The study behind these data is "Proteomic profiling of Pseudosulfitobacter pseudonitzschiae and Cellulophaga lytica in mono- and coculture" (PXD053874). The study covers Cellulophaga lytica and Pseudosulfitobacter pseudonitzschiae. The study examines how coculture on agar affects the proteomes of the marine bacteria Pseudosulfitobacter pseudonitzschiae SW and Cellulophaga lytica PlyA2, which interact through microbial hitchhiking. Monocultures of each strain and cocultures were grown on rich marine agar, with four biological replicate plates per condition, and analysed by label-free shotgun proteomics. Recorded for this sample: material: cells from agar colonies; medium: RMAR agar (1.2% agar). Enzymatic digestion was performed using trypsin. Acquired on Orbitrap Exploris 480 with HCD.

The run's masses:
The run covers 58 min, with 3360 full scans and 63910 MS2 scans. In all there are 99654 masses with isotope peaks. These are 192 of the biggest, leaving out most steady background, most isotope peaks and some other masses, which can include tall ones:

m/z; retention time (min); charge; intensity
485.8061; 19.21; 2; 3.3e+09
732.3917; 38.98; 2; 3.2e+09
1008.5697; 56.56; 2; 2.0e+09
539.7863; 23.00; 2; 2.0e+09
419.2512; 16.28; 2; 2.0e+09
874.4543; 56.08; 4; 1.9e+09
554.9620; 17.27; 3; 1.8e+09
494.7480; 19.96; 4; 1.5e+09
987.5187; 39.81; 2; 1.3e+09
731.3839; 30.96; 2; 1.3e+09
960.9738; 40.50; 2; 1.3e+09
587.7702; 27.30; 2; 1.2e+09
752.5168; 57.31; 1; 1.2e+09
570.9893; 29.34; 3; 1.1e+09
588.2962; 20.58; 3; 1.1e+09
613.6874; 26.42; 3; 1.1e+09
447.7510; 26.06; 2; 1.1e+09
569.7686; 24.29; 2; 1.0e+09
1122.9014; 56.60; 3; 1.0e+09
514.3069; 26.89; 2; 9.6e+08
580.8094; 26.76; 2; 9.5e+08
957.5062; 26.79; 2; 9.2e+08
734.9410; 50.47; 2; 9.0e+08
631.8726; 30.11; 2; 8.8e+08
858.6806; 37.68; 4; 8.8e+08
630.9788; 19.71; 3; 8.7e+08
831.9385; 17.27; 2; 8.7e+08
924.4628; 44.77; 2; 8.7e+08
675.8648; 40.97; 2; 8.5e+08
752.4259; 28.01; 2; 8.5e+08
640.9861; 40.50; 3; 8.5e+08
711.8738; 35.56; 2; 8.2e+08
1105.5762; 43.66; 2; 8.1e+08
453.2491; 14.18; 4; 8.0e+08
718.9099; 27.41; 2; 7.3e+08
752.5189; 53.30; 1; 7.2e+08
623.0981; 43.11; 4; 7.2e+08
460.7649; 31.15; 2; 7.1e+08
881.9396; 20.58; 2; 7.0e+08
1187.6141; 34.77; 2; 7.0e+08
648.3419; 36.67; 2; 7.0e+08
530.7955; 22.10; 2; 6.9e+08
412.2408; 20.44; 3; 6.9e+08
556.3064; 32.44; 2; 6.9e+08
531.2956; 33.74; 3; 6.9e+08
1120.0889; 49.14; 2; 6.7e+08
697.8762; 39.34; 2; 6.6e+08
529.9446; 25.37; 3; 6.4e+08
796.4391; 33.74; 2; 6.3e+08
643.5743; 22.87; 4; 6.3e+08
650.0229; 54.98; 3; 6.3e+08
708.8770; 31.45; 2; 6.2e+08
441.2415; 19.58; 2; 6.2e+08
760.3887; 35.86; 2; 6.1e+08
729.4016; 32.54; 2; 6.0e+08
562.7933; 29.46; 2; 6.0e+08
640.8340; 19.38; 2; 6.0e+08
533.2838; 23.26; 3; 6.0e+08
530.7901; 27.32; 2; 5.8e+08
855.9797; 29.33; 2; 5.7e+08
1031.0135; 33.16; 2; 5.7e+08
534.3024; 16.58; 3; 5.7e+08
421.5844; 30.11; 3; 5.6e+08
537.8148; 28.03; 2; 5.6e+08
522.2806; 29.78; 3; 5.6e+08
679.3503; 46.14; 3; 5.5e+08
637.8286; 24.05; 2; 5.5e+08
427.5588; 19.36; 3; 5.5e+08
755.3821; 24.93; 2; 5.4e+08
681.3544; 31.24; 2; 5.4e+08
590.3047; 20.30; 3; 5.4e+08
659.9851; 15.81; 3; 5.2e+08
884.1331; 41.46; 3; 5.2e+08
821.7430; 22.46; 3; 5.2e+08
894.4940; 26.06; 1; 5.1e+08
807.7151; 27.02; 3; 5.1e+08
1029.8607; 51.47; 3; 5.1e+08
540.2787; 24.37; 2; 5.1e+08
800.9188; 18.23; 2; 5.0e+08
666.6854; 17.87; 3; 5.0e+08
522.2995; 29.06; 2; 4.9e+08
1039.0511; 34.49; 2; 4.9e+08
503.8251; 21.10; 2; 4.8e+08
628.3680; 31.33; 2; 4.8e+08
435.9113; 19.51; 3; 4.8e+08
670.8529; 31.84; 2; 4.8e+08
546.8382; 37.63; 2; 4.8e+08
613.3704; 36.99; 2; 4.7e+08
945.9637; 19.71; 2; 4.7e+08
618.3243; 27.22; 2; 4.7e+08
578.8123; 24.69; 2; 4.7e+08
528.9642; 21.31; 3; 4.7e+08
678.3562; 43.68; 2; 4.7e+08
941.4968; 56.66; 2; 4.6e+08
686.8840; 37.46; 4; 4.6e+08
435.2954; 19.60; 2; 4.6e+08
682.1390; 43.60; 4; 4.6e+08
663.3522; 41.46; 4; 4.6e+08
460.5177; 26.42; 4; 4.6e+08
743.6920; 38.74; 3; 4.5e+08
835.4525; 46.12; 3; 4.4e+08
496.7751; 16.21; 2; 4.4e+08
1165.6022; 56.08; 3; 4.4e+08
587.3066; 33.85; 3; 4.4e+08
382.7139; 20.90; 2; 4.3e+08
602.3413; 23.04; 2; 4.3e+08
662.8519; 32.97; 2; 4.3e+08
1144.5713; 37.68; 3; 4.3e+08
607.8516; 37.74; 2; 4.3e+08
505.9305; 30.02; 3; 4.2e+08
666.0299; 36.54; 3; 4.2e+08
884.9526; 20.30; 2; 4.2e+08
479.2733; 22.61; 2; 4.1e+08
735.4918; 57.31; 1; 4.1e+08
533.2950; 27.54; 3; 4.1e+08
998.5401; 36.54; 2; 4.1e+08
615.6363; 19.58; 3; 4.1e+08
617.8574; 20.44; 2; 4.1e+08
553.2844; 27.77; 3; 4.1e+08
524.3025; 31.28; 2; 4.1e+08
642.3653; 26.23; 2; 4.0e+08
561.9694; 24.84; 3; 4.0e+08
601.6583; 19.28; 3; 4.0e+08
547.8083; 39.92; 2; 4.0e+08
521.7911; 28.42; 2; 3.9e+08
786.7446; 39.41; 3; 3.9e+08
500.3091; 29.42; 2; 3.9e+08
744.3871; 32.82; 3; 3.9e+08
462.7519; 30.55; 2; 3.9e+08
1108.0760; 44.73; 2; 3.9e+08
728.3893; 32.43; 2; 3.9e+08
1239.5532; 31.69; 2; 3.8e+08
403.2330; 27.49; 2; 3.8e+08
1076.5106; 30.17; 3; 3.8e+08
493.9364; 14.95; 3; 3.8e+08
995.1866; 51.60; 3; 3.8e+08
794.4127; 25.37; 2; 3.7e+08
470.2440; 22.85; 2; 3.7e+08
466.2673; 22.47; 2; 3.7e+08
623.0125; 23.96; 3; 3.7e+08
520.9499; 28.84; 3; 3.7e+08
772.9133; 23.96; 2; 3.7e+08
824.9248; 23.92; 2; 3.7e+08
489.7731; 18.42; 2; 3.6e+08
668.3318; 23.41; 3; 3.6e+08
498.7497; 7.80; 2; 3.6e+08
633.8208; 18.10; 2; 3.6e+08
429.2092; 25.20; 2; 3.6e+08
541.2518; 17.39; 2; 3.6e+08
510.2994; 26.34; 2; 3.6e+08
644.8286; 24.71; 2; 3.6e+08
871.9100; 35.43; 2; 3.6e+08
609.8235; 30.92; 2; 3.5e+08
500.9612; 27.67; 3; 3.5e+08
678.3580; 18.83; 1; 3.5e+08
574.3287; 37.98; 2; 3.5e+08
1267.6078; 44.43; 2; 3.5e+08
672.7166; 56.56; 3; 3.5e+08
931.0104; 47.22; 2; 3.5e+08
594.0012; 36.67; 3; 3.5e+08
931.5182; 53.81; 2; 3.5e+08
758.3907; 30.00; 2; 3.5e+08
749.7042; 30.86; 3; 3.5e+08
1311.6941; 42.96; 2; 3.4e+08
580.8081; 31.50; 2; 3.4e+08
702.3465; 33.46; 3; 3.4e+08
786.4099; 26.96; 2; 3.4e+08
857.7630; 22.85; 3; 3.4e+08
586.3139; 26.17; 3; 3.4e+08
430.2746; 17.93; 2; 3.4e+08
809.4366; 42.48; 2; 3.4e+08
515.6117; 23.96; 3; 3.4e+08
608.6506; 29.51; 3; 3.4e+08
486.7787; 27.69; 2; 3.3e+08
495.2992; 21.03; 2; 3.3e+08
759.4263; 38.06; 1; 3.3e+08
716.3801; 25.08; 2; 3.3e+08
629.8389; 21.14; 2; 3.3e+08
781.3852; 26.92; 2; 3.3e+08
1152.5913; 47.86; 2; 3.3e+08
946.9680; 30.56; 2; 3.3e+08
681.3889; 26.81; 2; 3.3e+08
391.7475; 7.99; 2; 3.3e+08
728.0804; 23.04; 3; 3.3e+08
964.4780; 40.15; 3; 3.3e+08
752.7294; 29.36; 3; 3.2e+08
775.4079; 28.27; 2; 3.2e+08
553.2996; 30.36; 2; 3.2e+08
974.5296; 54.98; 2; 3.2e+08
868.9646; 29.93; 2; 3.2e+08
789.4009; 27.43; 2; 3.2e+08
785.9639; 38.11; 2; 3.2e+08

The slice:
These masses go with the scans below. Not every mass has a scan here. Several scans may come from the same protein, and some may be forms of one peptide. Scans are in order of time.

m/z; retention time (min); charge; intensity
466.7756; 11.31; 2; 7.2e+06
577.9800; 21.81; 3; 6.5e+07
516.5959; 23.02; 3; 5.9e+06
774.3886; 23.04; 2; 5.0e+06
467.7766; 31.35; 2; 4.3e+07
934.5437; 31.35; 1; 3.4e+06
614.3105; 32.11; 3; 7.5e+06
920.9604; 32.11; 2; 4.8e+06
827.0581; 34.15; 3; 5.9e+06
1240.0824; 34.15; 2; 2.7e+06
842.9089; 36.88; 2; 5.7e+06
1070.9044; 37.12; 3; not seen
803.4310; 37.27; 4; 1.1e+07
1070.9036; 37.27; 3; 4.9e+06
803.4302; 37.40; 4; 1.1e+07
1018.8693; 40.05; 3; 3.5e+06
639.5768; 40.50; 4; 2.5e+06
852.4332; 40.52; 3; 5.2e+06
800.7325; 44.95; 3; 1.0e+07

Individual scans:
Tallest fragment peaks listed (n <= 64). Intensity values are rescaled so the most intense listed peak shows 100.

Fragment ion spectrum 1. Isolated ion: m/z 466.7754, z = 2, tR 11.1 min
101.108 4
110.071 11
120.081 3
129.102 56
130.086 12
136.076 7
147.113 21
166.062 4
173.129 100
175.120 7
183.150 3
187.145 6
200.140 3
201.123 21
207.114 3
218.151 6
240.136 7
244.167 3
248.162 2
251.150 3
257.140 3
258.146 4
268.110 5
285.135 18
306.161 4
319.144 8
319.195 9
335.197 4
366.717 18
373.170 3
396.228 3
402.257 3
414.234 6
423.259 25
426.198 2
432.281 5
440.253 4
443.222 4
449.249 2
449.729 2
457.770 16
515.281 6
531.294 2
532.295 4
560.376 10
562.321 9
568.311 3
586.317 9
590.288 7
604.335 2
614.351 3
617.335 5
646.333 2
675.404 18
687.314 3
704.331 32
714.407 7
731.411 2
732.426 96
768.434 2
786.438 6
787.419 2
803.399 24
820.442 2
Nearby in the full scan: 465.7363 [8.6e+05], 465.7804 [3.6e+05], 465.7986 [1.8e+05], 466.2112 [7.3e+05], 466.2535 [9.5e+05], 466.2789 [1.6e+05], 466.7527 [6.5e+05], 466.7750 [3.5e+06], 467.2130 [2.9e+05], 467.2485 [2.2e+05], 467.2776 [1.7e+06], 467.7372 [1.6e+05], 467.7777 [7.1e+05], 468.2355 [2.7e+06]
Best hit: SLGDKITAK
Certainty: 99%
Explained peaks:
101.108 4 imm(K)
110.071 11 ?
120.081 3 ?
129.102 56 y1-H2O
130.086 12 y1-NH3
136.076 7 ?
147.113 21 y1
166.062 4 ?
173.129 100 a2
175.120 7 ?
183.150 3 ?
187.145 6 ?
200.140 3 y2-H2O
201.123 21 b2
207.114 3 ?
218.151 6 y2
240.136 7 b3-H2O
244.167 3 ?
248.162 2 ?
251.150 3 ?
257.140 3 ?
258.146 4 b3
268.110 5 ?
285.135 18 ?
306.161 4 ?
319.144 8 ?
319.195 9 y3
335.197 4 ?
366.717 18 y7^2
373.170 3 b4
396.228 3 ?
402.257 3 ?
414.234 6 int LGDK
423.259 25 y8^2
426.198 2 ?
432.281 5 y4
440.253 4 ?
443.222 4 ?
449.249 2 ?
449.729 2 ?
457.770 16 prec-H2O^2
515.281 6 ?
531.294 2 ?
532.295 4 ?
560.376 10 y5
562.321 9 ?
568.311 3 ?
586.317 9 ?
590.288 7 ?
604.335 2 ?
614.351 3 b6
617.335 5 ?
646.333 2 ?
675.404 18 y6
687.314 3 ?
704.331 32 ?
714.407 7 ?
731.411 2 ?
732.426 96 y7
768.434 2 ?
786.438 6 b8
787.419 2 ?
803.399 24 ?
820.442 2 ?

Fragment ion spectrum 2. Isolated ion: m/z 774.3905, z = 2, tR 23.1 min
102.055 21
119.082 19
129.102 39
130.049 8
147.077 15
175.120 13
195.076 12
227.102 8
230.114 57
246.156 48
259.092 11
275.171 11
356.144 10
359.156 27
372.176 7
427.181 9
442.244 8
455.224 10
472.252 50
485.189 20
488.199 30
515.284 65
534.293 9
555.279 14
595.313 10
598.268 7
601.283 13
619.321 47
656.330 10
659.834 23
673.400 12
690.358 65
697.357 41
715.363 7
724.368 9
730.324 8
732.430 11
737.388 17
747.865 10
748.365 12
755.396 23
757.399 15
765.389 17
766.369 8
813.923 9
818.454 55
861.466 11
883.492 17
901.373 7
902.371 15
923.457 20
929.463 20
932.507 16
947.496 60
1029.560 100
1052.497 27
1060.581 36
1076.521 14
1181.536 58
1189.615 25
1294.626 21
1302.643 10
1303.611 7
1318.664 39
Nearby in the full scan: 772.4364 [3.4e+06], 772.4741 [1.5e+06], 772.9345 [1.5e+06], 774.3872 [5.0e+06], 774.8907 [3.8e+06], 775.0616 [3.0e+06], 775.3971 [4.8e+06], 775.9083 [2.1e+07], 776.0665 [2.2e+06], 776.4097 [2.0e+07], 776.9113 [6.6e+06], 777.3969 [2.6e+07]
Best hit: TQEELEKAFPEAR
Certainty: 99%
Explained peaks:
102.055 21 imm(E)
119.082 19 ?
129.102 39 ?
130.049 8 ?
147.077 15 ?
175.120 13 y1
195.076 12 ?
227.102 8 int PE
230.114 57 b2
246.156 48 y2
259.092 11 int EE
275.171 11 ?
356.144 10 ?
359.156 27 b3
372.176 7 int EEL
427.181 9 ?
442.244 8 ?
455.224 10 y4-NH3
472.252 50 y4
485.189 20 ?
488.199 30 b4
515.284 65 ?
534.293 9 ?
555.279 14 ?
595.313 10 y10^2
598.268 7 ?
601.283 13 b5
619.321 47 y5
656.330 10 ?
659.834 23 y11^2
673.400 12 ?
690.358 65 y6
697.357 41 ?
715.363 7 ?
724.368 9 ?
730.324 8 b6
732.430 11 ?
737.388 17 ?
747.865 10 ?
748.365 12 ?
755.396 23 ?
757.399 15 ?
765.389 17 prec-H2O^2
766.369 8 ?
813.923 9 ?
818.454 55 y7
861.466 11 ?
883.492 17 ?
901.373 7 ?
902.371 15 ?
923.457 20 ?
929.463 20 b8
932.507 16 ?
947.496 60 y8
1029.560 100 ?
1052.497 27 ?
1060.581 36 y9
1076.521 14 b9
1181.536 58 ?
1189.615 25 y10
1294.626 21 ?
1302.643 10 ?
1303.611 7 ?
1318.664 39 y11

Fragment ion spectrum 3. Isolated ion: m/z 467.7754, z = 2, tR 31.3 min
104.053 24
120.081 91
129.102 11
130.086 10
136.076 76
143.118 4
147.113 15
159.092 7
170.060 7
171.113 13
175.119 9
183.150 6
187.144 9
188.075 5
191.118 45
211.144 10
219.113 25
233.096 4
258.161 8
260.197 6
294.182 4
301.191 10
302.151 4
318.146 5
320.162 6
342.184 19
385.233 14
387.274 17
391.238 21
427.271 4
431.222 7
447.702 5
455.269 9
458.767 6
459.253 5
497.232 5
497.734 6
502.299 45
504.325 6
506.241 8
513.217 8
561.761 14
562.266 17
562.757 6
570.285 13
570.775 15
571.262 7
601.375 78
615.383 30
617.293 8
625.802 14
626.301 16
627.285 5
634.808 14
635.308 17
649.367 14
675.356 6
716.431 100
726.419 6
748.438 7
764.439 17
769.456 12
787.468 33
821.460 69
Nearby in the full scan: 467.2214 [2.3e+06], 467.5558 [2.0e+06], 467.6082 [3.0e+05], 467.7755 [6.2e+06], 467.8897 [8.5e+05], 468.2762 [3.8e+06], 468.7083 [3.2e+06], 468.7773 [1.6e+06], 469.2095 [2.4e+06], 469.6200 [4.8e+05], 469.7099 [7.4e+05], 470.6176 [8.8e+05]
Best hit: IGYPIMLK
Certainty: 99%
Explained peaks:
104.053 24 imm(M)
120.081 91 ?
129.102 11 y1-H2O
130.086 10 y1-NH3
136.076 76 imm(Y)
143.118 4 a2
147.113 15 y1
159.092 7 ?
170.060 7 ?
171.113 13 b2
175.119 9 ?
183.150 6 ?
187.144 9 ?
188.075 5 ?
191.118 45 ?
211.144 10 ?
219.113 25 ?
233.096 4 ?
258.161 8 ?
260.197 6 y2
294.182 4 ?
301.191 10 y5^2
302.151 4 ?
318.146 5 int GYP
320.162 6 ?
342.184 19 int PIM
385.233 14 ?
387.274 17 ?
391.238 21 y3
427.271 4 ?
431.222 7 ?
447.702 5 ?
455.269 9 int PIML
458.767 6 prec-H2O^2
459.253 5 ?
497.232 5 ?
497.734 6 ?
502.299 45 ?
504.325 6 y4
506.241 8 ?
513.217 8 ?
561.761 14 ?
562.266 17 ?
562.757 6 ?
570.285 13 ?
570.775 15 ?
571.262 7 ?
601.375 78 y5
615.383 30 ?
617.293 8 ?
625.802 14 ?
626.301 16 ?
627.285 5 ?
634.808 14 ?
635.308 17 ?
649.367 14 ?
675.356 6 b6
716.431 100 ?
726.419 6 ?
748.438 7 ?
764.439 17 y6
769.456 12 ?
787.468 33 ?
821.460 69 y7

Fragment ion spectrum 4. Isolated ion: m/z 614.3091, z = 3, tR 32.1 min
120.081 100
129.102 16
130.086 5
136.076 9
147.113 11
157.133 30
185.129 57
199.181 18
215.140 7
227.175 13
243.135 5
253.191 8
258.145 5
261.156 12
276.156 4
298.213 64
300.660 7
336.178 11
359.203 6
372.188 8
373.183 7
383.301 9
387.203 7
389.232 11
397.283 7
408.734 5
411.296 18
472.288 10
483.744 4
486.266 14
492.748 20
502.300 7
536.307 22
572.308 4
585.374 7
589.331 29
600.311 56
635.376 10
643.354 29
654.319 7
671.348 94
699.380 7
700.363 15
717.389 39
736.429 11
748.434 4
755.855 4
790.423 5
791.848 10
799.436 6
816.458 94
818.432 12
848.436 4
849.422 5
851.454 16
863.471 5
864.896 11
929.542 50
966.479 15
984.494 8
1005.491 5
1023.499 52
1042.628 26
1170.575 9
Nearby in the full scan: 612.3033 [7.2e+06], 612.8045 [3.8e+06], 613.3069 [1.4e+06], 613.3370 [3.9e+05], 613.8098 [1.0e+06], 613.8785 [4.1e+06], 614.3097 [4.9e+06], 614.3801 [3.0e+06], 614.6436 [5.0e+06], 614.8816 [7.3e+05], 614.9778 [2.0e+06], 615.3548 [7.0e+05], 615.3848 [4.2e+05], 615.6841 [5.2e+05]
Best hit: RESLNAFGDDTVFLEK
Certainty: 99%
Explained peaks:
120.081 100 imm(F)
129.102 16 y1-H2O
130.086 5 y1-NH3
136.076 9 ?
147.113 11 y1
157.133 30 ?
185.129 57 ?
199.181 18 ?
215.140 7 int LE-CO
227.175 13 ?
243.135 5 int LE
253.191 8 ?
258.145 5 y2-H2O
261.156 12 ?
276.156 4 y2
298.213 64 ?
300.660 7 b5^2
336.178 11 b6^2
359.203 6 ?
372.188 8 ?
373.183 7 b3
383.301 9 ?
387.203 7 ?
389.232 11 ?
397.283 7 ?
408.734 5 ?
411.296 18 ?
472.288 10 ?
483.744 4 y8^2
486.266 14 b4
492.748 20 ?
502.300 7 ?
536.307 22 y4
572.308 4 ?
585.374 7 ?
589.331 29 ?
600.311 56 b5
635.376 10 y5
643.354 29 a6
654.319 7 b6-NH3
671.348 94 b6
699.380 7 ?
700.363 15 ?
717.389 39 ?
736.429 11 y6
748.434 4 ?
755.855 4 ?
790.423 5 ?
791.848 10 ?
799.436 6 ?
816.458 94 ?
818.432 12 ?
848.436 4 ?
849.422 5 ?
851.454 16 y7
863.471 5 ?
864.896 11 ?
929.542 50 ?
966.479 15 y8
984.494 8 ?
1005.491 5 y9-H2O
1023.499 52 y9
1042.628 26 ?
1170.575 9 y10

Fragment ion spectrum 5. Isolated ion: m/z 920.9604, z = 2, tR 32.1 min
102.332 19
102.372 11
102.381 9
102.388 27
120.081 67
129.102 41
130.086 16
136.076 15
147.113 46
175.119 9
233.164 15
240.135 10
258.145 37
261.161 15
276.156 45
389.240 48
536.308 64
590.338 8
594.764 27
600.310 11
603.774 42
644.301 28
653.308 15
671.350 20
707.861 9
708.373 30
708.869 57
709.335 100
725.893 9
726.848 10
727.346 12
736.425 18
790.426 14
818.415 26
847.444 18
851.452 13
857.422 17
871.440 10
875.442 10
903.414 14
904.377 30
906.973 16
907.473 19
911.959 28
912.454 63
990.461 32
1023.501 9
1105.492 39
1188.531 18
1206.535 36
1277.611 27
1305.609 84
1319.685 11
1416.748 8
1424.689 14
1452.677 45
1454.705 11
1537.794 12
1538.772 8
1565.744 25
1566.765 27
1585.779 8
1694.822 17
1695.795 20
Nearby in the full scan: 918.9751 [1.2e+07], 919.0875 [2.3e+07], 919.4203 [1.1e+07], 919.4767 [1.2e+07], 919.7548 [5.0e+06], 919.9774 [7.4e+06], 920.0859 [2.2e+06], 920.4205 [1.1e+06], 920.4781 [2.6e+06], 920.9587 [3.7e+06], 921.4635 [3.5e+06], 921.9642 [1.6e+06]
The same neutral mass as scan 4, in a different charge state and at about the same time. The peaks in common include that scan's b5, b6, y1, y2, y4, y6, y7 and y9.
Best hit: RESLNAFGDDTVFLEK
Certainty: 99%
Explained peaks:
102.332 19 ?
102.372 11 ?
102.381 9 ?
102.388 27 ?
120.081 67 imm(F)
129.102 41 y1-H2O
130.086 16 y1-NH3
136.076 15 ?
147.113 46 y1
175.119 9 ?
233.164 15 int FL-CO
240.135 10 ?
258.145 37 y2-H2O
261.161 15 int FL
276.156 45 y2
389.240 48 y3
536.308 64 y4
590.338 8 ?
594.764 27 b11-H2O^2
600.310 11 b5
603.774 42 b11^2
644.301 28 b12-H2O^2
653.308 15 b12^2
671.350 20 b6
707.861 9 ?
708.373 30 ?
708.869 57 ?
709.335 100 ?
725.893 9 ?
726.848 10 b13^2
727.346 12 b13^2 iso1
736.425 18 y6
790.426 14 a7
818.415 26 b7
847.444 18 a8
851.452 13 y7
857.422 17 b8-H2O
871.440 10 ?
875.442 10 b8
903.414 14 ?
904.377 30 ?
906.973 16 ?
907.473 19 ?
911.959 28 prec-H2O^2
912.454 63 ?
990.461 32 b9
1023.501 9 y9
1105.492 39 b10
1188.531 18 b11-H2O
1206.535 36 b11
1277.611 27 a12
1305.609 84 b12
1319.685 11 ?
1416.748 8 ?
1424.689 14 a13
1452.677 45 b13
1454.705 11 ?
1537.794 12 ?
1538.772 8 ?
1565.744 25 ?
1566.765 27 ?
1585.779 8 ?
1694.822 17 ?
1695.795 20 ?

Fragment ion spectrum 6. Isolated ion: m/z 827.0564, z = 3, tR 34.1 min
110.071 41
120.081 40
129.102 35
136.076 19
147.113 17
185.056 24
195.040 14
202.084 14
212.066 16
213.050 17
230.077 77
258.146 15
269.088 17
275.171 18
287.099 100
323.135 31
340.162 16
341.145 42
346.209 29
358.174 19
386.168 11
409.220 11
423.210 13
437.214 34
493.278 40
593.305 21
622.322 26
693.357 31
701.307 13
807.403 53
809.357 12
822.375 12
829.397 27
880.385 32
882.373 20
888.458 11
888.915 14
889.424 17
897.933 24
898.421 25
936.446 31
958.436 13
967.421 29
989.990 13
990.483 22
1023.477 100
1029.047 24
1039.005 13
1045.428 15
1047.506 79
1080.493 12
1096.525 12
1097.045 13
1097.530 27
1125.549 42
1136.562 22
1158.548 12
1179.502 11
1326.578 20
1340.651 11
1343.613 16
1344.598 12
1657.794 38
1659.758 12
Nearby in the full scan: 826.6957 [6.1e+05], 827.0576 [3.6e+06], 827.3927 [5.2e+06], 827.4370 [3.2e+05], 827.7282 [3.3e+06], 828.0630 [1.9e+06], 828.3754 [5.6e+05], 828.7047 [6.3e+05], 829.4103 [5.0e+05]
Best hit: DNGVDAIHPGYGFLSENAEFAQK
Certainty: 99%
Explained peaks:
110.071 41 imm(H)
120.081 40 imm(F)
129.102 35 y1-H2O
136.076 19 imm(Y)
147.113 17 y1
185.056 24 ?
195.040 14 ?
202.084 14 a2
212.066 16 b2-H2O
213.050 17 b2-NH3
230.077 77 b2
258.146 15 y2-NH3
269.088 17 b3-H2O
275.171 18 y2
287.099 100 b3
323.135 31 ?
340.162 16 ?
341.145 42 ?
346.209 29 y3
358.174 19 a4
386.168 11 b4
409.220 11 ?
423.210 13 ?
437.214 34 int DAIH
493.278 40 y4
593.305 21 ?
622.322 26 y5
693.357 31 y6
701.307 13 ?
807.403 53 y7
809.357 12 ?
822.375 12 b8
829.397 27 y15^2
880.385 32 ?
882.373 20 ?
888.458 11 ?
888.915 14 y16-H2O^2
889.424 17 y16-NH3^2
897.933 24 y16^2
898.421 25 ?
936.446 31 y8
958.436 13 b10-H2O
967.421 29 ?
989.990 13 y18^2
990.483 22 y18^2 iso1
1023.477 100 y9
1029.047 24 ?
1039.005 13 ?
1045.428 15 ?
1047.506 79 y19^2
1080.493 12 ?
1096.525 12 ?
1097.045 13 y20^2
1097.530 27 ?
1125.549 42 y21^2
1136.562 22 y10
1158.548 12 ?
1179.502 11 b12-NH3
1326.578 20 b13-NH3
1340.651 11 y12
1343.613 16 b13
1344.598 12 ?
1657.794 38 y15
1659.758 12 ?

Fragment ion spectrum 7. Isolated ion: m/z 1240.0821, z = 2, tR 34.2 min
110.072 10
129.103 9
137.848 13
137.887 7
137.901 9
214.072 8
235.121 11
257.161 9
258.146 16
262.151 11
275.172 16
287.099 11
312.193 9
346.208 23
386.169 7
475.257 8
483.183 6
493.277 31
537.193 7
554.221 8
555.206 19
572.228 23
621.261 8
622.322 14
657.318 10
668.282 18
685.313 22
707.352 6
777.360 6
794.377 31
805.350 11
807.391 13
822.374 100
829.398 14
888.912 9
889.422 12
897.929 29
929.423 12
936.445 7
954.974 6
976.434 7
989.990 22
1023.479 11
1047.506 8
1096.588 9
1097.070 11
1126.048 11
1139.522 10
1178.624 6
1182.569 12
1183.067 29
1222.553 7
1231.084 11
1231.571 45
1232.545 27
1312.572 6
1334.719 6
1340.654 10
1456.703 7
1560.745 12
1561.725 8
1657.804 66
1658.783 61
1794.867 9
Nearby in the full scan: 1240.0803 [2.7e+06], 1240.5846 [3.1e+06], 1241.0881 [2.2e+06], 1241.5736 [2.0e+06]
The same neutral mass as scan 6, in a different charge state and at about the same time. Recurring here: that scan's y8, y9, y12, y15, y15^2, y16^2, y18^2 and y19^2.
Best hit: DNGVDAIHPGYGFLSENAEFAQK
Certainty: 99%
Explained peaks:
110.072 10 imm(H)
129.103 9 y1-H2O
137.848 13 ?
137.887 7 ?
137.901 9 ?
214.072 8 ?
235.121 11 int HP
257.161 9 y2-H2O
258.146 16 y2-NH3
262.151 11 ?
275.172 16 y2
287.099 11 b3
312.193 9 ?
346.208 23 y3
386.169 7 b4
475.257 8 ?
483.183 6 b5-H2O
493.277 31 y4
537.193 7 ?
554.221 8 b6-H2O
555.206 19 b6-NH3
572.228 23 b6
621.261 8 ?
622.322 14 y5
657.318 10 a7
668.282 18 b7-NH3
685.313 22 b7
707.352 6 ?
777.360 6 ?
794.377 31 a8
805.350 11 b8-NH3
807.391 13 y7
822.374 100 b8
829.398 14 y15^2
888.912 9 y16-H2O^2
889.422 12 y16-NH3^2
897.929 29 y16^2
929.423 12 b18^2
936.445 7 y8
954.974 6 ?
976.434 7 b10
989.990 22 y18^2
1023.479 11 y9
1047.506 8 y19^2
1096.588 9 ?
1097.070 11 ?
1126.048 11 ?
1139.522 10 b11
1178.624 6 ?
1182.569 12 y22^2
1183.067 29 y22^2 iso1
1222.553 7 ?
1231.084 11 prec-H2O^2
1231.571 45 prec-NH3^2
1232.545 27 ?
1312.572 6 ?
1334.719 6 ?
1340.654 10 y12
1456.703 7 b14
1560.745 12 y14
1561.725 8 ?
1657.804 66 y15
1658.783 61 ?
1794.867 9 y16

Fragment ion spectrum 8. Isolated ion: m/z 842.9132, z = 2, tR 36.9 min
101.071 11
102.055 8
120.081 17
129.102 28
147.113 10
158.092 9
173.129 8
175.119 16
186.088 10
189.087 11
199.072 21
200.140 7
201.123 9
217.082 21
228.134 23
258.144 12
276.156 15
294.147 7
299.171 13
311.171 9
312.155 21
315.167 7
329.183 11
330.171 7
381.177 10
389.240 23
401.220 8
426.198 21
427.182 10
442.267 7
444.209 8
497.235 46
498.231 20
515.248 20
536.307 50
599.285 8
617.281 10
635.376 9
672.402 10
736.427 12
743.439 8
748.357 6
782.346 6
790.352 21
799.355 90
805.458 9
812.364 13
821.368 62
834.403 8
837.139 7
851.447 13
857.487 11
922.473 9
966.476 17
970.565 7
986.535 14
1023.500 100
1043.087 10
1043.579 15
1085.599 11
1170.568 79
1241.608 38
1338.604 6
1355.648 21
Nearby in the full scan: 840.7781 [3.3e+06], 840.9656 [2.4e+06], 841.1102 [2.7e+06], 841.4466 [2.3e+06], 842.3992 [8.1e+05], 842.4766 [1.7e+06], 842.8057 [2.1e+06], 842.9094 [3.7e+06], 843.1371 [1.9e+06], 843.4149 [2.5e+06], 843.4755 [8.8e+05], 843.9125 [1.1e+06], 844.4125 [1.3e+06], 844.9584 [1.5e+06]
Compared with scan 4, the neutral mass is about 156.09 Da lighter. Recurring here: scan 4's y2, y4, y5, y6, y7, y8, y9 and y10. Shifted by that mass: that scan's b5 to 444.209 (b4 here), b6 to 515.248 (b5 here).
Best hit: ESLNAFGDDTVFLEK
Certainty: 99%
Explained peaks:
101.071 11 ?
102.055 8 a1
120.081 17 imm(F)
129.102 28 y1-H2O
147.113 10 y1
158.092 9 int NA-CO
173.129 8 ?
175.119 16 ?
186.088 10 int NA
189.087 11 a2
199.072 21 b2-H2O
200.140 7 int LN-CO
201.123 9 ?
217.082 21 b2
228.134 23 int LN
258.144 12 y2-H2O
276.156 15 y2
294.147 7 ?
299.171 13 int LNA
311.171 9 ?
312.155 21 b3-H2O
315.167 7 int SLN
329.183 11 ?
330.171 7 ?
381.177 10 ?
389.240 23 y3
401.220 8 ?
426.198 21 b4-H2O
427.182 10 b4-NH3
442.267 7 ?
444.209 8 b4
497.235 46 b5-H2O
498.231 20 ?
515.248 20 b5
536.307 50 y4
599.285 8 ?
617.281 10 ?
635.376 9 y5
672.402 10 ?
736.427 12 y6
743.439 8 ?
748.357 6 ?
782.346 6 ?
790.352 21 ?
799.355 90 ?
805.458 9 ?
812.364 13 ?
821.368 62 ?
834.403 8 ?
837.139 7 ?
851.447 13 y7
857.487 11 ?
922.473 9 ?
966.476 17 y8
970.565 7 ?
986.535 14 ?
1023.500 100 y9
1043.087 10 ?
1043.579 15 ?
1085.599 11 ?
1170.568 79 y10
1241.608 38 y11
1338.604 6 ?
1355.648 21 y12
Looks chimeric with: ISQILKDQGVTEKDLNAAIAELR/3 at m/z 842.47, with y1 175.119, b2 201.123, b3 329.183, b4 442.267, y6 672.402, y7 743.439, y8 857.487, y9 970.565, y10 1085.599

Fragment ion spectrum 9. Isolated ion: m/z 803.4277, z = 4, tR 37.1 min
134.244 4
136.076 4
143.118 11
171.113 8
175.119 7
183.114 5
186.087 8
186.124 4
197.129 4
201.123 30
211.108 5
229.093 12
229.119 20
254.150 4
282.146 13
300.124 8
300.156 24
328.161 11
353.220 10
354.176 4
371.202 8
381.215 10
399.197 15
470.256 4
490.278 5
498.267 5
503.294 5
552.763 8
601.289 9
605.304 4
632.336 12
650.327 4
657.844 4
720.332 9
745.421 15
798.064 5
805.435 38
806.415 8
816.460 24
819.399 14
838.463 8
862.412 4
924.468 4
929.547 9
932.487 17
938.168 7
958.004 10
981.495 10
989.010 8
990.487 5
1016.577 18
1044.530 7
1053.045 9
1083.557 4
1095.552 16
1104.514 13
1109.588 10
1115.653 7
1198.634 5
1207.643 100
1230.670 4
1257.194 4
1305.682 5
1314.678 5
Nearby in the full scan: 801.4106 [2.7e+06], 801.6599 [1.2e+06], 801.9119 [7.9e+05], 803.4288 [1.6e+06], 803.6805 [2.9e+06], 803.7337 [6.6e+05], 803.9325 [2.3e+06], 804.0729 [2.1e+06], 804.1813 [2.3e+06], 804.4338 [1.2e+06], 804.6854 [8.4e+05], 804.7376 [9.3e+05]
Best hit: EVAVANNVPVIQSSDKDLTDVSIAIEEAKR
Certainty: 99%
Explained peaks:
134.244 4 ?
136.076 4 ?
143.118 11 int VA-CO
171.113 8 int VA
175.119 7 y1
183.114 5 ?
186.087 8 int AN
186.124 4 ?
197.129 4 int VP
201.123 30 a2
211.108 5 b2-H2O
229.093 12 int NN
229.119 20 b2
254.150 4 ?
282.146 13 b3-H2O
300.124 8 ?
300.156 24 b3
328.161 11 int NNV
353.220 10 ?
354.176 4 ?
371.202 8 ?
381.215 10 b4-H2O
399.197 15 int VANN
470.256 4 b5
490.278 5 ?
498.267 5 ?
503.294 5 y4
552.763 8 ?
601.289 9 ?
605.304 4 ?
632.336 12 y5
650.327 4 ?
657.844 4 y12-NH3^2
720.332 9 ?
745.421 15 y6
798.064 5 ?
805.435 38 y22^3
806.415 8 ?
816.460 24 y7
819.399 14 ?
838.463 8 y23^3
862.412 4 ?
924.468 4 ?
929.547 9 y8
932.487 17 ?
938.168 7 y26^3
958.004 10 ?
981.495 10 ?
989.010 8 y18^2
990.487 5 ?
1016.577 18 y9
1044.530 7 y19-NH3^2
1053.045 9 y19^2
1083.557 4 ?
1095.552 16 ?
1104.514 13 ?
1109.588 10 y20^2
1115.653 7 y10
1198.634 5 y22-H2O^2
1207.643 100 y22^2
1230.670 4 y11
1257.194 4 y23^2
1305.682 5 y24-NH3^2
1314.678 5 y12-NH3

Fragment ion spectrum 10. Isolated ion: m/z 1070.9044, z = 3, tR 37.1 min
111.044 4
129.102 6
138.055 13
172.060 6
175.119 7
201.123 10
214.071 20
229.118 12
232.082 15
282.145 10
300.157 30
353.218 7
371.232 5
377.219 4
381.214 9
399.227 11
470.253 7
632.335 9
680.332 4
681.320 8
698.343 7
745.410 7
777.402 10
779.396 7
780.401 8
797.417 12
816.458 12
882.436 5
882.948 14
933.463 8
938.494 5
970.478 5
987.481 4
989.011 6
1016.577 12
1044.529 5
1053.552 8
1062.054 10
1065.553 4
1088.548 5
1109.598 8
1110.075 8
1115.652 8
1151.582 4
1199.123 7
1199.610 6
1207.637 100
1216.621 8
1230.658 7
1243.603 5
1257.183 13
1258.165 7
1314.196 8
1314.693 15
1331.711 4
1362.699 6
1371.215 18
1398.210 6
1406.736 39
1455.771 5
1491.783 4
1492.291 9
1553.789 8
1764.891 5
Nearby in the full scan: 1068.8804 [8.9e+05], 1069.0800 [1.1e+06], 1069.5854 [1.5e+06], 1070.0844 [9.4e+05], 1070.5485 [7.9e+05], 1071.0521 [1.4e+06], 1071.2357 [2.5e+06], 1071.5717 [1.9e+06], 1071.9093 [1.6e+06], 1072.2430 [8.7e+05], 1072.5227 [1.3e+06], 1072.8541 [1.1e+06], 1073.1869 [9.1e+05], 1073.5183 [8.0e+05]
The same neutral mass as scan 9, in a different charge state and at about the same time. The peaks in common include that scan's y7, y9, y10, y11, y18^2, y20^2, y22^2 and y23^2.
Best hit: EVAVANNVPVIQSSDKDLTDVSIAIEEAKR
Certainty: 99%
Explained peaks:
111.044 4 ?
129.102 6 ?
138.055 13 ?
172.060 6 ?
175.119 7 y1
201.123 10 a2
214.071 20 ?
229.118 12 b2
232.082 15 ?
282.145 10 b3-H2O
300.157 30 b3
353.218 7 ?
371.232 5 ?
377.219 4 ?
381.214 9 b4-H2O
399.227 11 b4
470.253 7 b5
632.335 9 y5
680.332 4 b7-H2O
681.320 8 b7-NH3
698.343 7 b7
745.410 7 y6
777.402 10 ?
779.396 7 b8-H2O
780.401 8 b8-NH3
797.417 12 b8
816.458 12 y7
882.436 5 ?
882.948 14 ?
933.463 8 ?
938.494 5 ?
970.478 5 ?
987.481 4 ?
989.011 6 y18^2
1016.577 12 y9
1044.529 5 y19-NH3^2
1053.552 8 ?
1062.054 10 ?
1065.553 4 ?
1088.548 5 ?
1109.598 8 y20^2
1110.075 8 ?
1115.652 8 y10
1151.582 4 ?
1199.123 7 y22-NH3^2
1199.610 6 ?
1207.637 100 y22^2
1216.621 8 ?
1230.658 7 y11
1243.603 5 ?
1257.183 13 y23^2
1258.165 7 ?
1314.196 8 y24^2
1314.693 15 y12-NH3
1331.711 4 y12
1362.699 6 y25-NH3^2
1371.215 18 y25^2
1398.210 6 y26-NH3^2
1406.736 39 y26^2
1455.771 5 ?
1491.783 4 y28^2
1492.291 9 y28^2 iso1
1553.789 8 ?
1764.891 5 ?

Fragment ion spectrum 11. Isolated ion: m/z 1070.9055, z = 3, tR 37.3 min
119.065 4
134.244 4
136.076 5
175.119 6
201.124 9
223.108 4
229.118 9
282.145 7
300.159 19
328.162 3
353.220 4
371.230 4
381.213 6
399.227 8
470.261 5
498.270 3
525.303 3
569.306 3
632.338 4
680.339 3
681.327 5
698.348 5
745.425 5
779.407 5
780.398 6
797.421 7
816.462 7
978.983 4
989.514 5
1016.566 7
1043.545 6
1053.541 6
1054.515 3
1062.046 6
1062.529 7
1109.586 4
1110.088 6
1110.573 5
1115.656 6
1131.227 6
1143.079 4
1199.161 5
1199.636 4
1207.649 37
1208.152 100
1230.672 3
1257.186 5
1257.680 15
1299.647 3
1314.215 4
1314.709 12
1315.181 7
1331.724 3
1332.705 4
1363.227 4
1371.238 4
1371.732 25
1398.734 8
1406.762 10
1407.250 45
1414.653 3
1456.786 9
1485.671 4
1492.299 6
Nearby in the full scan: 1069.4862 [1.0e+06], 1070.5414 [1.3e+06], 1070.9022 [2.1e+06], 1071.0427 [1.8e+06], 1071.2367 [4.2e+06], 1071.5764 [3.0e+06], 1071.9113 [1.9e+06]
Same precursor as scan 10 and at about the same time. The peaks in common include that scan's y11, y12, y20^2, y22^2, y23^2, y24^2, y25^2 and y26^2.
Best hit: EVAVANNVPVIQSSDKDLTDVSIAIEEAKR
Certainty: 99%
Explained peaks:
119.065 4 ?
134.244 4 ?
136.076 5 ?
175.119 6 y1
201.124 9 a2
223.108 4 ?
229.118 9 b2
282.145 7 b3-H2O
300.159 19 b3
328.162 3 int NNV
353.220 4 ?
371.230 4 a4
381.213 6 b4-H2O
399.227 8 b4
470.261 5 b5
498.270 3 ?
525.303 3 int PVIQS
569.306 3 ?
632.338 4 y5
680.339 3 b7-H2O
681.327 5 b7-NH3
698.348 5 b7
745.425 5 y6
779.407 5 b8-H2O
780.398 6 b8-NH3
797.421 7 b8
816.462 7 y7
978.983 4 ?
989.514 5 ?
1016.566 7 y9
1043.545 6 ?
1053.541 6 ?
1054.515 3 ?
1062.046 6 ?
1062.529 7 ?
1109.586 4 y20^2
1110.088 6 y20^2 iso1
1110.573 5 ?
1115.656 6 y10
1131.227 6 ?
1143.079 4 ?
1199.161 5 ?
1199.636 4 ?
1207.649 37 y22^2
1208.152 100 y22^2 iso1
1230.672 3 y11
1257.186 5 y23^2
1257.680 15 ?
1299.647 3 ?
1314.215 4 y24^2
1314.709 12 y12-NH3
1315.181 7 ?
1331.724 3 y12
1332.705 4 ?
1363.227 4 ?
1371.238 4 y25^2
1371.732 25 ?
1398.734 8 ?
1406.762 10 y26^2
1407.250 45 ?
1414.653 3 ?
1456.786 9 ?
1485.671 4 ?
1492.299 6 ?

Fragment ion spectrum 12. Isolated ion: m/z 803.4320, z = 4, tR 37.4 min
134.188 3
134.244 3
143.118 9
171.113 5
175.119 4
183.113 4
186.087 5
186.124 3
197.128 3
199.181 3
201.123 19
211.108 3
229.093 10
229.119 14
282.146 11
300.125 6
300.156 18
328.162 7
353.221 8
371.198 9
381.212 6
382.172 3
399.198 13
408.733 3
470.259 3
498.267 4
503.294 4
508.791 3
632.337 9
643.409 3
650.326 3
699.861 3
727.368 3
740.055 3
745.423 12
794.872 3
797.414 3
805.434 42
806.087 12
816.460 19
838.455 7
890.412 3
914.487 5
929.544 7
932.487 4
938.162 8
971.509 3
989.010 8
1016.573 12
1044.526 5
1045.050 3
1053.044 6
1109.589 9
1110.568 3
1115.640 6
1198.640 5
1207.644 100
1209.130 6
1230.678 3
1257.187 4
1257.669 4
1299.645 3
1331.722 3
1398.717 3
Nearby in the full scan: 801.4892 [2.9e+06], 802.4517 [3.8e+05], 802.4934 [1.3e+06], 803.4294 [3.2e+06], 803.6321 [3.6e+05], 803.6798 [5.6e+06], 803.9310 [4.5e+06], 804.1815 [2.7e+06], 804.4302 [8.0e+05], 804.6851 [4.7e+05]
The same neutral mass as scan 11, at another charge and at about the same time. The peaks in common include that scan's y7, y9, y10, y11, y12, y20^2, y22^2 and y23^2.
Best hit: EVAVANNVPVIQSSDKDLTDVSIAIEEAKR
Certainty: 99%
Explained peaks:
134.188 3 ?
134.244 3 ?
143.118 9 int VA-CO
171.113 5 int VA
175.119 4 y1
183.113 4 ?
186.087 5 int AN
186.124 3 ?
197.128 3 int VP
199.181 3 ?
201.123 19 a2
211.108 3 b2-H2O
229.093 10 int NN
229.119 14 b2
282.146 11 b3-H2O
300.125 6 ?
300.156 18 b3
328.162 7 int NNV
353.221 8 ?
371.198 9 ?
381.212 6 b4-H2O
382.172 3 ?
399.198 13 int VANN
408.733 3 y7^2
470.259 3 b5
498.267 4 ?
503.294 4 y4
508.791 3 y9^2
632.337 9 y5
643.409 3 ?
650.326 3 ?
699.861 3 ?
727.368 3 ?
740.055 3 y20^3
745.423 12 y6
794.872 3 ?
797.414 3 b8
805.434 42 y22^3
806.087 12 ?
816.460 19 y7
838.455 7 y23^3
890.412 3 ?
914.487 5 y25^3
929.544 7 y8
932.487 4 ?
938.162 8 y26^3
971.509 3 ?
989.010 8 y18^2
1016.573 12 y9
1044.526 5 y19-NH3^2
1045.050 3 ?
1053.044 6 y19^2
1109.589 9 y20^2
1110.568 3 ?
1115.640 6 y10
1198.640 5 y22-H2O^2
1207.644 100 y22^2
1209.130 6 ?
1230.678 3 y11
1257.187 4 y23^2
1257.669 4 ?
1299.645 3 ?
1331.722 3 y12
1398.717 3 ?

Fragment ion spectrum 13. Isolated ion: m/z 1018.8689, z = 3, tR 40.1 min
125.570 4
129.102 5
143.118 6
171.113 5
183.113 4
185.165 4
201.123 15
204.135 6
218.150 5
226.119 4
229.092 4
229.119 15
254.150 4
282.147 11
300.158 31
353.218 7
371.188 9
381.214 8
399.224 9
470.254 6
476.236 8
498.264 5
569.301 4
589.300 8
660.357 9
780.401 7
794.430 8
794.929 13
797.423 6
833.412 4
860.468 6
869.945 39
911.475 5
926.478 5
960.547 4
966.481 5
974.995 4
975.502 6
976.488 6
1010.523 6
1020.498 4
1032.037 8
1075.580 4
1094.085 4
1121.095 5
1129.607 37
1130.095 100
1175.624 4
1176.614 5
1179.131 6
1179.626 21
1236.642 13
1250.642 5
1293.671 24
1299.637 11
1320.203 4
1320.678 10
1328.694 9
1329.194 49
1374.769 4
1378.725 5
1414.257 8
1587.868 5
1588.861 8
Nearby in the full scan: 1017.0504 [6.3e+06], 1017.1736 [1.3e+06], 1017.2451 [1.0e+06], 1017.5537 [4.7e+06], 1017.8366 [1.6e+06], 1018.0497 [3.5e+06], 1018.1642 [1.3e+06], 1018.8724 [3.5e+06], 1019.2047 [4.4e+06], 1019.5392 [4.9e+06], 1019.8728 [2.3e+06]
Compared with scan 9, this peptide measures about 156.10 Da lighter. The peaks in common include that scan's b2, b3 and b5. Moved by the same mass, divided by the ion's charge: scan 9's y5 to 476.236 (y4 here), y7 to 660.357 (y6 here), y9 to 860.468 (y8 here), y19^2 to 974.995 (y18^2 here), y22^2 to 1129.607 (y21^2 here).
Best hit: EVAVANNVPVIQSSDKDLTDVSIAIEEAK
Certainty: 90%
Explained peaks:
125.570 4 ?
129.102 5 y1-H2O
143.118 6 ?
171.113 5 ?
183.113 4 ?
185.165 4 ?
201.123 15 a2
204.135 6 ?
218.150 5 y2
226.119 4 ?
229.092 4 ?
229.119 15 b2
254.150 4 ?
282.147 11 b3-H2O
300.158 31 b3
353.218 7 ?
371.188 9 ?
381.214 8 b4-H2O
399.224 9 b4
470.254 6 b5
476.236 8 y4
498.264 5 ?
569.301 4 ?
589.300 8 ?
660.357 9 y6
780.401 7 b8-NH3
794.430 8 ?
794.929 13 ?
797.423 6 b8
833.412 4 ?
860.468 6 y8
869.945 39 ?
911.475 5 ?
926.478 5 ?
960.547 4 ?
966.481 5 y18-NH3^2
974.995 4 y18^2
975.502 6 y18^2 iso1
976.488 6 ?
1010.523 6 ?
1020.498 4 ?
1032.037 8 ?
1075.580 4 ?
1094.085 4 ?
1121.095 5 y21-NH3^2
1129.607 37 y21^2
1130.095 100 ?
1175.624 4 y11
1176.614 5 ?
1179.131 6 y22^2
1179.626 21 ?
1236.642 13 ?
1250.642 5 ?
1293.671 24 ?
1299.637 11 ?
1320.203 4 ?
1320.678 10 ?
1328.694 9 y25^2
1329.194 49 ?
1374.769 4 ?
1378.725 5 ?
1414.257 8 ?
1587.868 5 ?
1588.861 8 ?

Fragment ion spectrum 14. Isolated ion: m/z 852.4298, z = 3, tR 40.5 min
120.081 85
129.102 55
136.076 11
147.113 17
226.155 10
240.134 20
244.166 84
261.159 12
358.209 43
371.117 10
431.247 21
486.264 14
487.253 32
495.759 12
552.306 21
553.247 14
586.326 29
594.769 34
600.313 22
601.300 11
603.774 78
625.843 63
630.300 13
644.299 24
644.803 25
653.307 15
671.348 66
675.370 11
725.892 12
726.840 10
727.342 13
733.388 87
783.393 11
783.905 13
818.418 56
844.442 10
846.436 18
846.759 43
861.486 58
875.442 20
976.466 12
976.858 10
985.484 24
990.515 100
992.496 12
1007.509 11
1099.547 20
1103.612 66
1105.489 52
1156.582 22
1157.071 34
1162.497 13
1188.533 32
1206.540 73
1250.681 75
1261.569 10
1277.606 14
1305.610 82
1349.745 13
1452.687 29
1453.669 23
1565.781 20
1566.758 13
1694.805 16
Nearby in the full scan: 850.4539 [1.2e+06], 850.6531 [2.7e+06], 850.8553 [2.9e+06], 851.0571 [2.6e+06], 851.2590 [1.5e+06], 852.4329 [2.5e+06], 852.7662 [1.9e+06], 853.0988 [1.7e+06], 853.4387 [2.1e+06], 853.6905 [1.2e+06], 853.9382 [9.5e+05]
Relative to scan 5, the neutral mass is about 714.36 Da heavier. Recurring here: scan 5's b10, b11, b11^2, b12, b12^2, b13, b13^2 and y1. Shifted by that mass: scan 5's y2 to 990.515 (y8 here), y3 to 1103.612 (y9 here), y4 to 1250.681 (y10 here).
Best hit: RESLNAFGDDTVFLEKFVENPK
Certainty: 99%
Explained peaks:
120.081 85 imm(F)
129.102 55 y1-H2O
136.076 11 ?
147.113 17 y1
226.155 10 y2-H2O
240.134 20 ?
244.166 84 y2
261.159 12 int FL
358.209 43 y3
371.117 10 ?
431.247 21 y7^2
486.264 14 b4
487.253 32 y4
495.759 12 y8^2
552.306 21 y9^2
553.247 14 b10^2
586.326 29 y5
594.769 34 b11-H2O^2
600.313 22 b5
601.300 11 ?
603.774 78 b11^2
625.843 63 y10^2
630.300 13 ?
644.299 24 b12-H2O^2
644.803 25 b12-NH3^2
653.307 15 b12^2
671.348 66 b6
675.370 11 y11^2
725.892 12 y12^2
726.840 10 b13^2
727.342 13 b13^2 iso1
733.388 87 y6
783.393 11 b14^2
783.905 13 ?
818.418 56 b7
844.442 10 y7-NH3
846.436 18 prec-H2O^3
846.759 43 prec-NH3^3
861.486 58 y7
875.442 20 b8
976.466 12 b17-H2O^2
976.858 10 ?
985.484 24 b17^2
990.515 100 y8
992.496 12 ?
1007.509 11 ?
1099.547 20 b19^2
1103.612 66 y9
1105.489 52 b10
1156.582 22 b20^2
1157.071 34 ?
1162.497 13 ?
1188.533 32 b11-H2O
1206.540 73 b11
1250.681 75 y10
1261.569 10 ?
1277.606 14 a12
1305.610 82 b12
1349.745 13 y11
1452.687 29 b13
1453.669 23 ?
1565.781 20 b14
1566.758 13 ?
1694.805 16 b15

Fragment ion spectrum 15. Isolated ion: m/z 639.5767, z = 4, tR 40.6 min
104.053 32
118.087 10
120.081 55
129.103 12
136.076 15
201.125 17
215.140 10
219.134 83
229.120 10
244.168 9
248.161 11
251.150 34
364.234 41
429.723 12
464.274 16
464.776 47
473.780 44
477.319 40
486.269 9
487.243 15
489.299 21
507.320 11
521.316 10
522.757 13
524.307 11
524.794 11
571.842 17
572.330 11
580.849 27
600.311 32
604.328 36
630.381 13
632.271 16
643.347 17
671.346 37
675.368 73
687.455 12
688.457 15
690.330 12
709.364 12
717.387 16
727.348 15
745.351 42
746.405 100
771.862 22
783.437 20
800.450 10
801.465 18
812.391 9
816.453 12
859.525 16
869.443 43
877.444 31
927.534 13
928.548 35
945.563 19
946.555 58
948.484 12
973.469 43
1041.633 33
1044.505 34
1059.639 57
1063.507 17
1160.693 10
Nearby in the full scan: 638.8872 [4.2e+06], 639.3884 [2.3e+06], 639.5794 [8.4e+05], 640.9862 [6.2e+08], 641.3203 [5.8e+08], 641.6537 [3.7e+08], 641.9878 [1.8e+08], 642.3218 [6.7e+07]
The same neutral mass as scan 14, at another charge and at about the same time. The peaks in common include that scan's b4, b5, b6, y2, y4 and y11^2.
Best hit: RESLNAFGDDTVFLEKFVENPK
Certainty: 90%
Explained peaks:
104.053 32 ?
118.087 10 ?
120.081 55 imm(F)
129.103 12 y1-H2O
136.076 15 ?
201.125 17 ?
215.140 10 ?
219.134 83 ?
229.120 10 ?
244.168 9 y2
248.161 11 ?
251.150 34 ?
364.234 41 ?
429.723 12 ?
464.274 16 ?
464.776 47 ?
473.780 44 ?
477.319 40 ?
486.269 9 b4
487.243 15 y4
489.299 21 ?
507.320 11 ?
521.316 10 ?
522.757 13 ?
524.307 11 ?
524.794 11 ?
571.842 17 ?
572.330 11 ?
580.849 27 ?
600.311 32 b5
604.328 36 ?
630.381 13 ?
632.271 16 ?
643.347 17 ?
671.346 37 b6
675.368 73 y11^2
687.455 12 ?
688.457 15 ?
690.330 12 ?
709.364 12 ?
717.387 16 y12-NH3^2
727.348 15 ?
745.351 42 ?
746.405 100 ?
771.862 22 ?
783.437 20 ?
800.450 10 ?
801.465 18 ?
812.391 9 ?
816.453 12 ?
859.525 16 ?
869.443 43 y15^2
877.444 31 ?
927.534 13 ?
928.548 35 ?
945.563 19 ?
946.555 58 ?
948.484 12 ?
973.469 43 ?
1041.633 33 ?
1044.505 34 ?
1059.639 57 ?
1063.507 17 ?
1160.693 10 ?

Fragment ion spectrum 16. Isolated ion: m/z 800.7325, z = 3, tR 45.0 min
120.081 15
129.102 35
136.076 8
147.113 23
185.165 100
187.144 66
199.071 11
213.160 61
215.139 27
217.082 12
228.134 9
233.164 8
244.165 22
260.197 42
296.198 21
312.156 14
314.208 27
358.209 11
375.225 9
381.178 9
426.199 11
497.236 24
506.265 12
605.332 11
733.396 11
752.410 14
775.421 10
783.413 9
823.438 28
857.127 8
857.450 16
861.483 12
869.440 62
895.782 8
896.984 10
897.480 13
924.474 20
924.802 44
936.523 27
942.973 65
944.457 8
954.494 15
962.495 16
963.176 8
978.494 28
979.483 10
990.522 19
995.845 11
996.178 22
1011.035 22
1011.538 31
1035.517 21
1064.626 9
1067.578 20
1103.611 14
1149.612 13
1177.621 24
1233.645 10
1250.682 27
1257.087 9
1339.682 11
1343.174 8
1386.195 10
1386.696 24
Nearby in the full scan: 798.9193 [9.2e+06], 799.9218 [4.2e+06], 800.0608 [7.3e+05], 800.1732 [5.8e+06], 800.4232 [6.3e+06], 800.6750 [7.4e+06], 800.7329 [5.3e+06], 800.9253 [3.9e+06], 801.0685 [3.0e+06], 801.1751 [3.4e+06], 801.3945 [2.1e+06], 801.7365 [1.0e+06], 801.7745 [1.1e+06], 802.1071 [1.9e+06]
Best hit: ESLNAFGDDTVFLEKFVENPK at M+1
Certainty: 99%
Explained peaks:
120.081 15 imm(F)
129.102 35 y1-H2O
136.076 8 ?
147.113 23 y1
185.165 100 ?
187.144 66 ?
199.071 11 b2-H2O
213.160 61 ?
215.139 27 ?
217.082 12 b2
228.134 9 ?
233.164 8 ?
244.165 22 y2
260.197 42 ?
296.198 21 ?
312.156 14 b3-H2O
314.208 27 ?
358.209 11 y3
375.225 9 ?
381.178 9 ?
426.199 11 b4-H2O
497.236 24 b5-H2O
506.265 12 ?
605.332 11 ?
733.396 11 ?
752.410 14 ?
775.421 10 ?
783.413 9 y13^2
823.438 28 ?
857.127 8 ?
857.450 16 ?
861.483 12 y7
869.440 62 y15^2
895.782 8 ?
896.984 10 ?
897.480 13 ?
924.474 20 ?
924.802 44 ?
936.523 27 ?
942.973 65 y16^2
944.457 8 ?
954.494 15 ?
962.495 16 ?
963.176 8 ?
978.494 28 y17^2
979.483 10 ?
990.522 19 y8
995.845 11 ?
996.178 22 ?
1011.035 22 ?
1011.538 31 ?
1035.517 21 y18^2
1064.626 9 ?
1067.578 20 ?
1103.611 14 y9
1149.612 13 ?
1177.621 24 ?
1233.645 10 y10-NH3
1250.682 27 y10
1257.087 9 ?
1339.682 11 ?
1343.174 8 ?
1386.195 10 ?
1386.696 24 ?

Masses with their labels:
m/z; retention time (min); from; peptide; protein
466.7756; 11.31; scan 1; SLGDKITAK; Pyruvate carboxylase (F0RAK0)
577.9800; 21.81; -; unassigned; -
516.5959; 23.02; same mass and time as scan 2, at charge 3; TQEELEKAFPEAR; Pyruvate carboxylase (F0RAK0)
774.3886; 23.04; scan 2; TQEELEKAFPEAR; Pyruvate carboxylase (F0RAK0)
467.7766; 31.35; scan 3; IGYPIMLK; Pyruvate carboxylase (F0RAK0)
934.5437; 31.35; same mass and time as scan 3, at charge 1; IGYPIMLK; Pyruvate carboxylase (F0RAK0)
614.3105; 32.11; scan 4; RESLNAFGDDTVFLEK; Pyruvate carboxylase (F0RAK0)
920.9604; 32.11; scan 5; RESLNAFGDDTVFLEK; Pyruvate carboxylase (F0RAK0)
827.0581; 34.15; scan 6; DNGVDAIHPGYGFLSENAEFAQK; Pyruvate carboxylase (F0RAK0)
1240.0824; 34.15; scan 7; DNGVDAIHPGYGFLSENAEFAQK; Pyruvate carboxylase (F0RAK0)
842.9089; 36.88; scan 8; ESLNAFGDDTVFLEK; Pyruvate carboxylase (F0RAK0)
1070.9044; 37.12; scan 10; EVAVANNVPVIQSSDKDLTDVSIAIEEAKR; Pyruvate carboxylase (F0RAK0)
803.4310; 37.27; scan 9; EVAVANNVPVIQSSDKDLTDVSIAIEEAKR; Pyruvate carboxylase (F0RAK0)
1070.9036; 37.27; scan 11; EVAVANNVPVIQSSDKDLTDVSIAIEEAKR; Pyruvate carboxylase (F0RAK0)
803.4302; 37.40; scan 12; EVAVANNVPVIQSSDKDLTDVSIAIEEAKR; Pyruvate carboxylase (F0RAK0)
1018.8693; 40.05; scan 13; EVAVANNVPVIQSSDKDLTDVSIAIEEAK; Pyruvate carboxylase (F0RAK0)
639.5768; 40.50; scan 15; RESLNAFGDDTVFLEKFVENPK; Pyruvate carboxylase (F0RAK0)
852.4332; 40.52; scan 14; RESLNAFGDDTVFLEKFVENPK; Pyruvate carboxylase (F0RAK0)
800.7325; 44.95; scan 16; ESLNAFGDDTVFLEKFVENPK at M+1; Pyruvate carboxylase (F0RAK0)

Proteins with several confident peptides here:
- Scans 1, 2, 3, 4, 5, 6, 7, 8, 9, 10, 11, 12, 13, 14, 15 and 16: 10 peptides of Pyruvate carboxylase (Celly_0558, F0RAK0). These scans cover residues 74-96, 114-160 and 175-209 of its 1150 residues.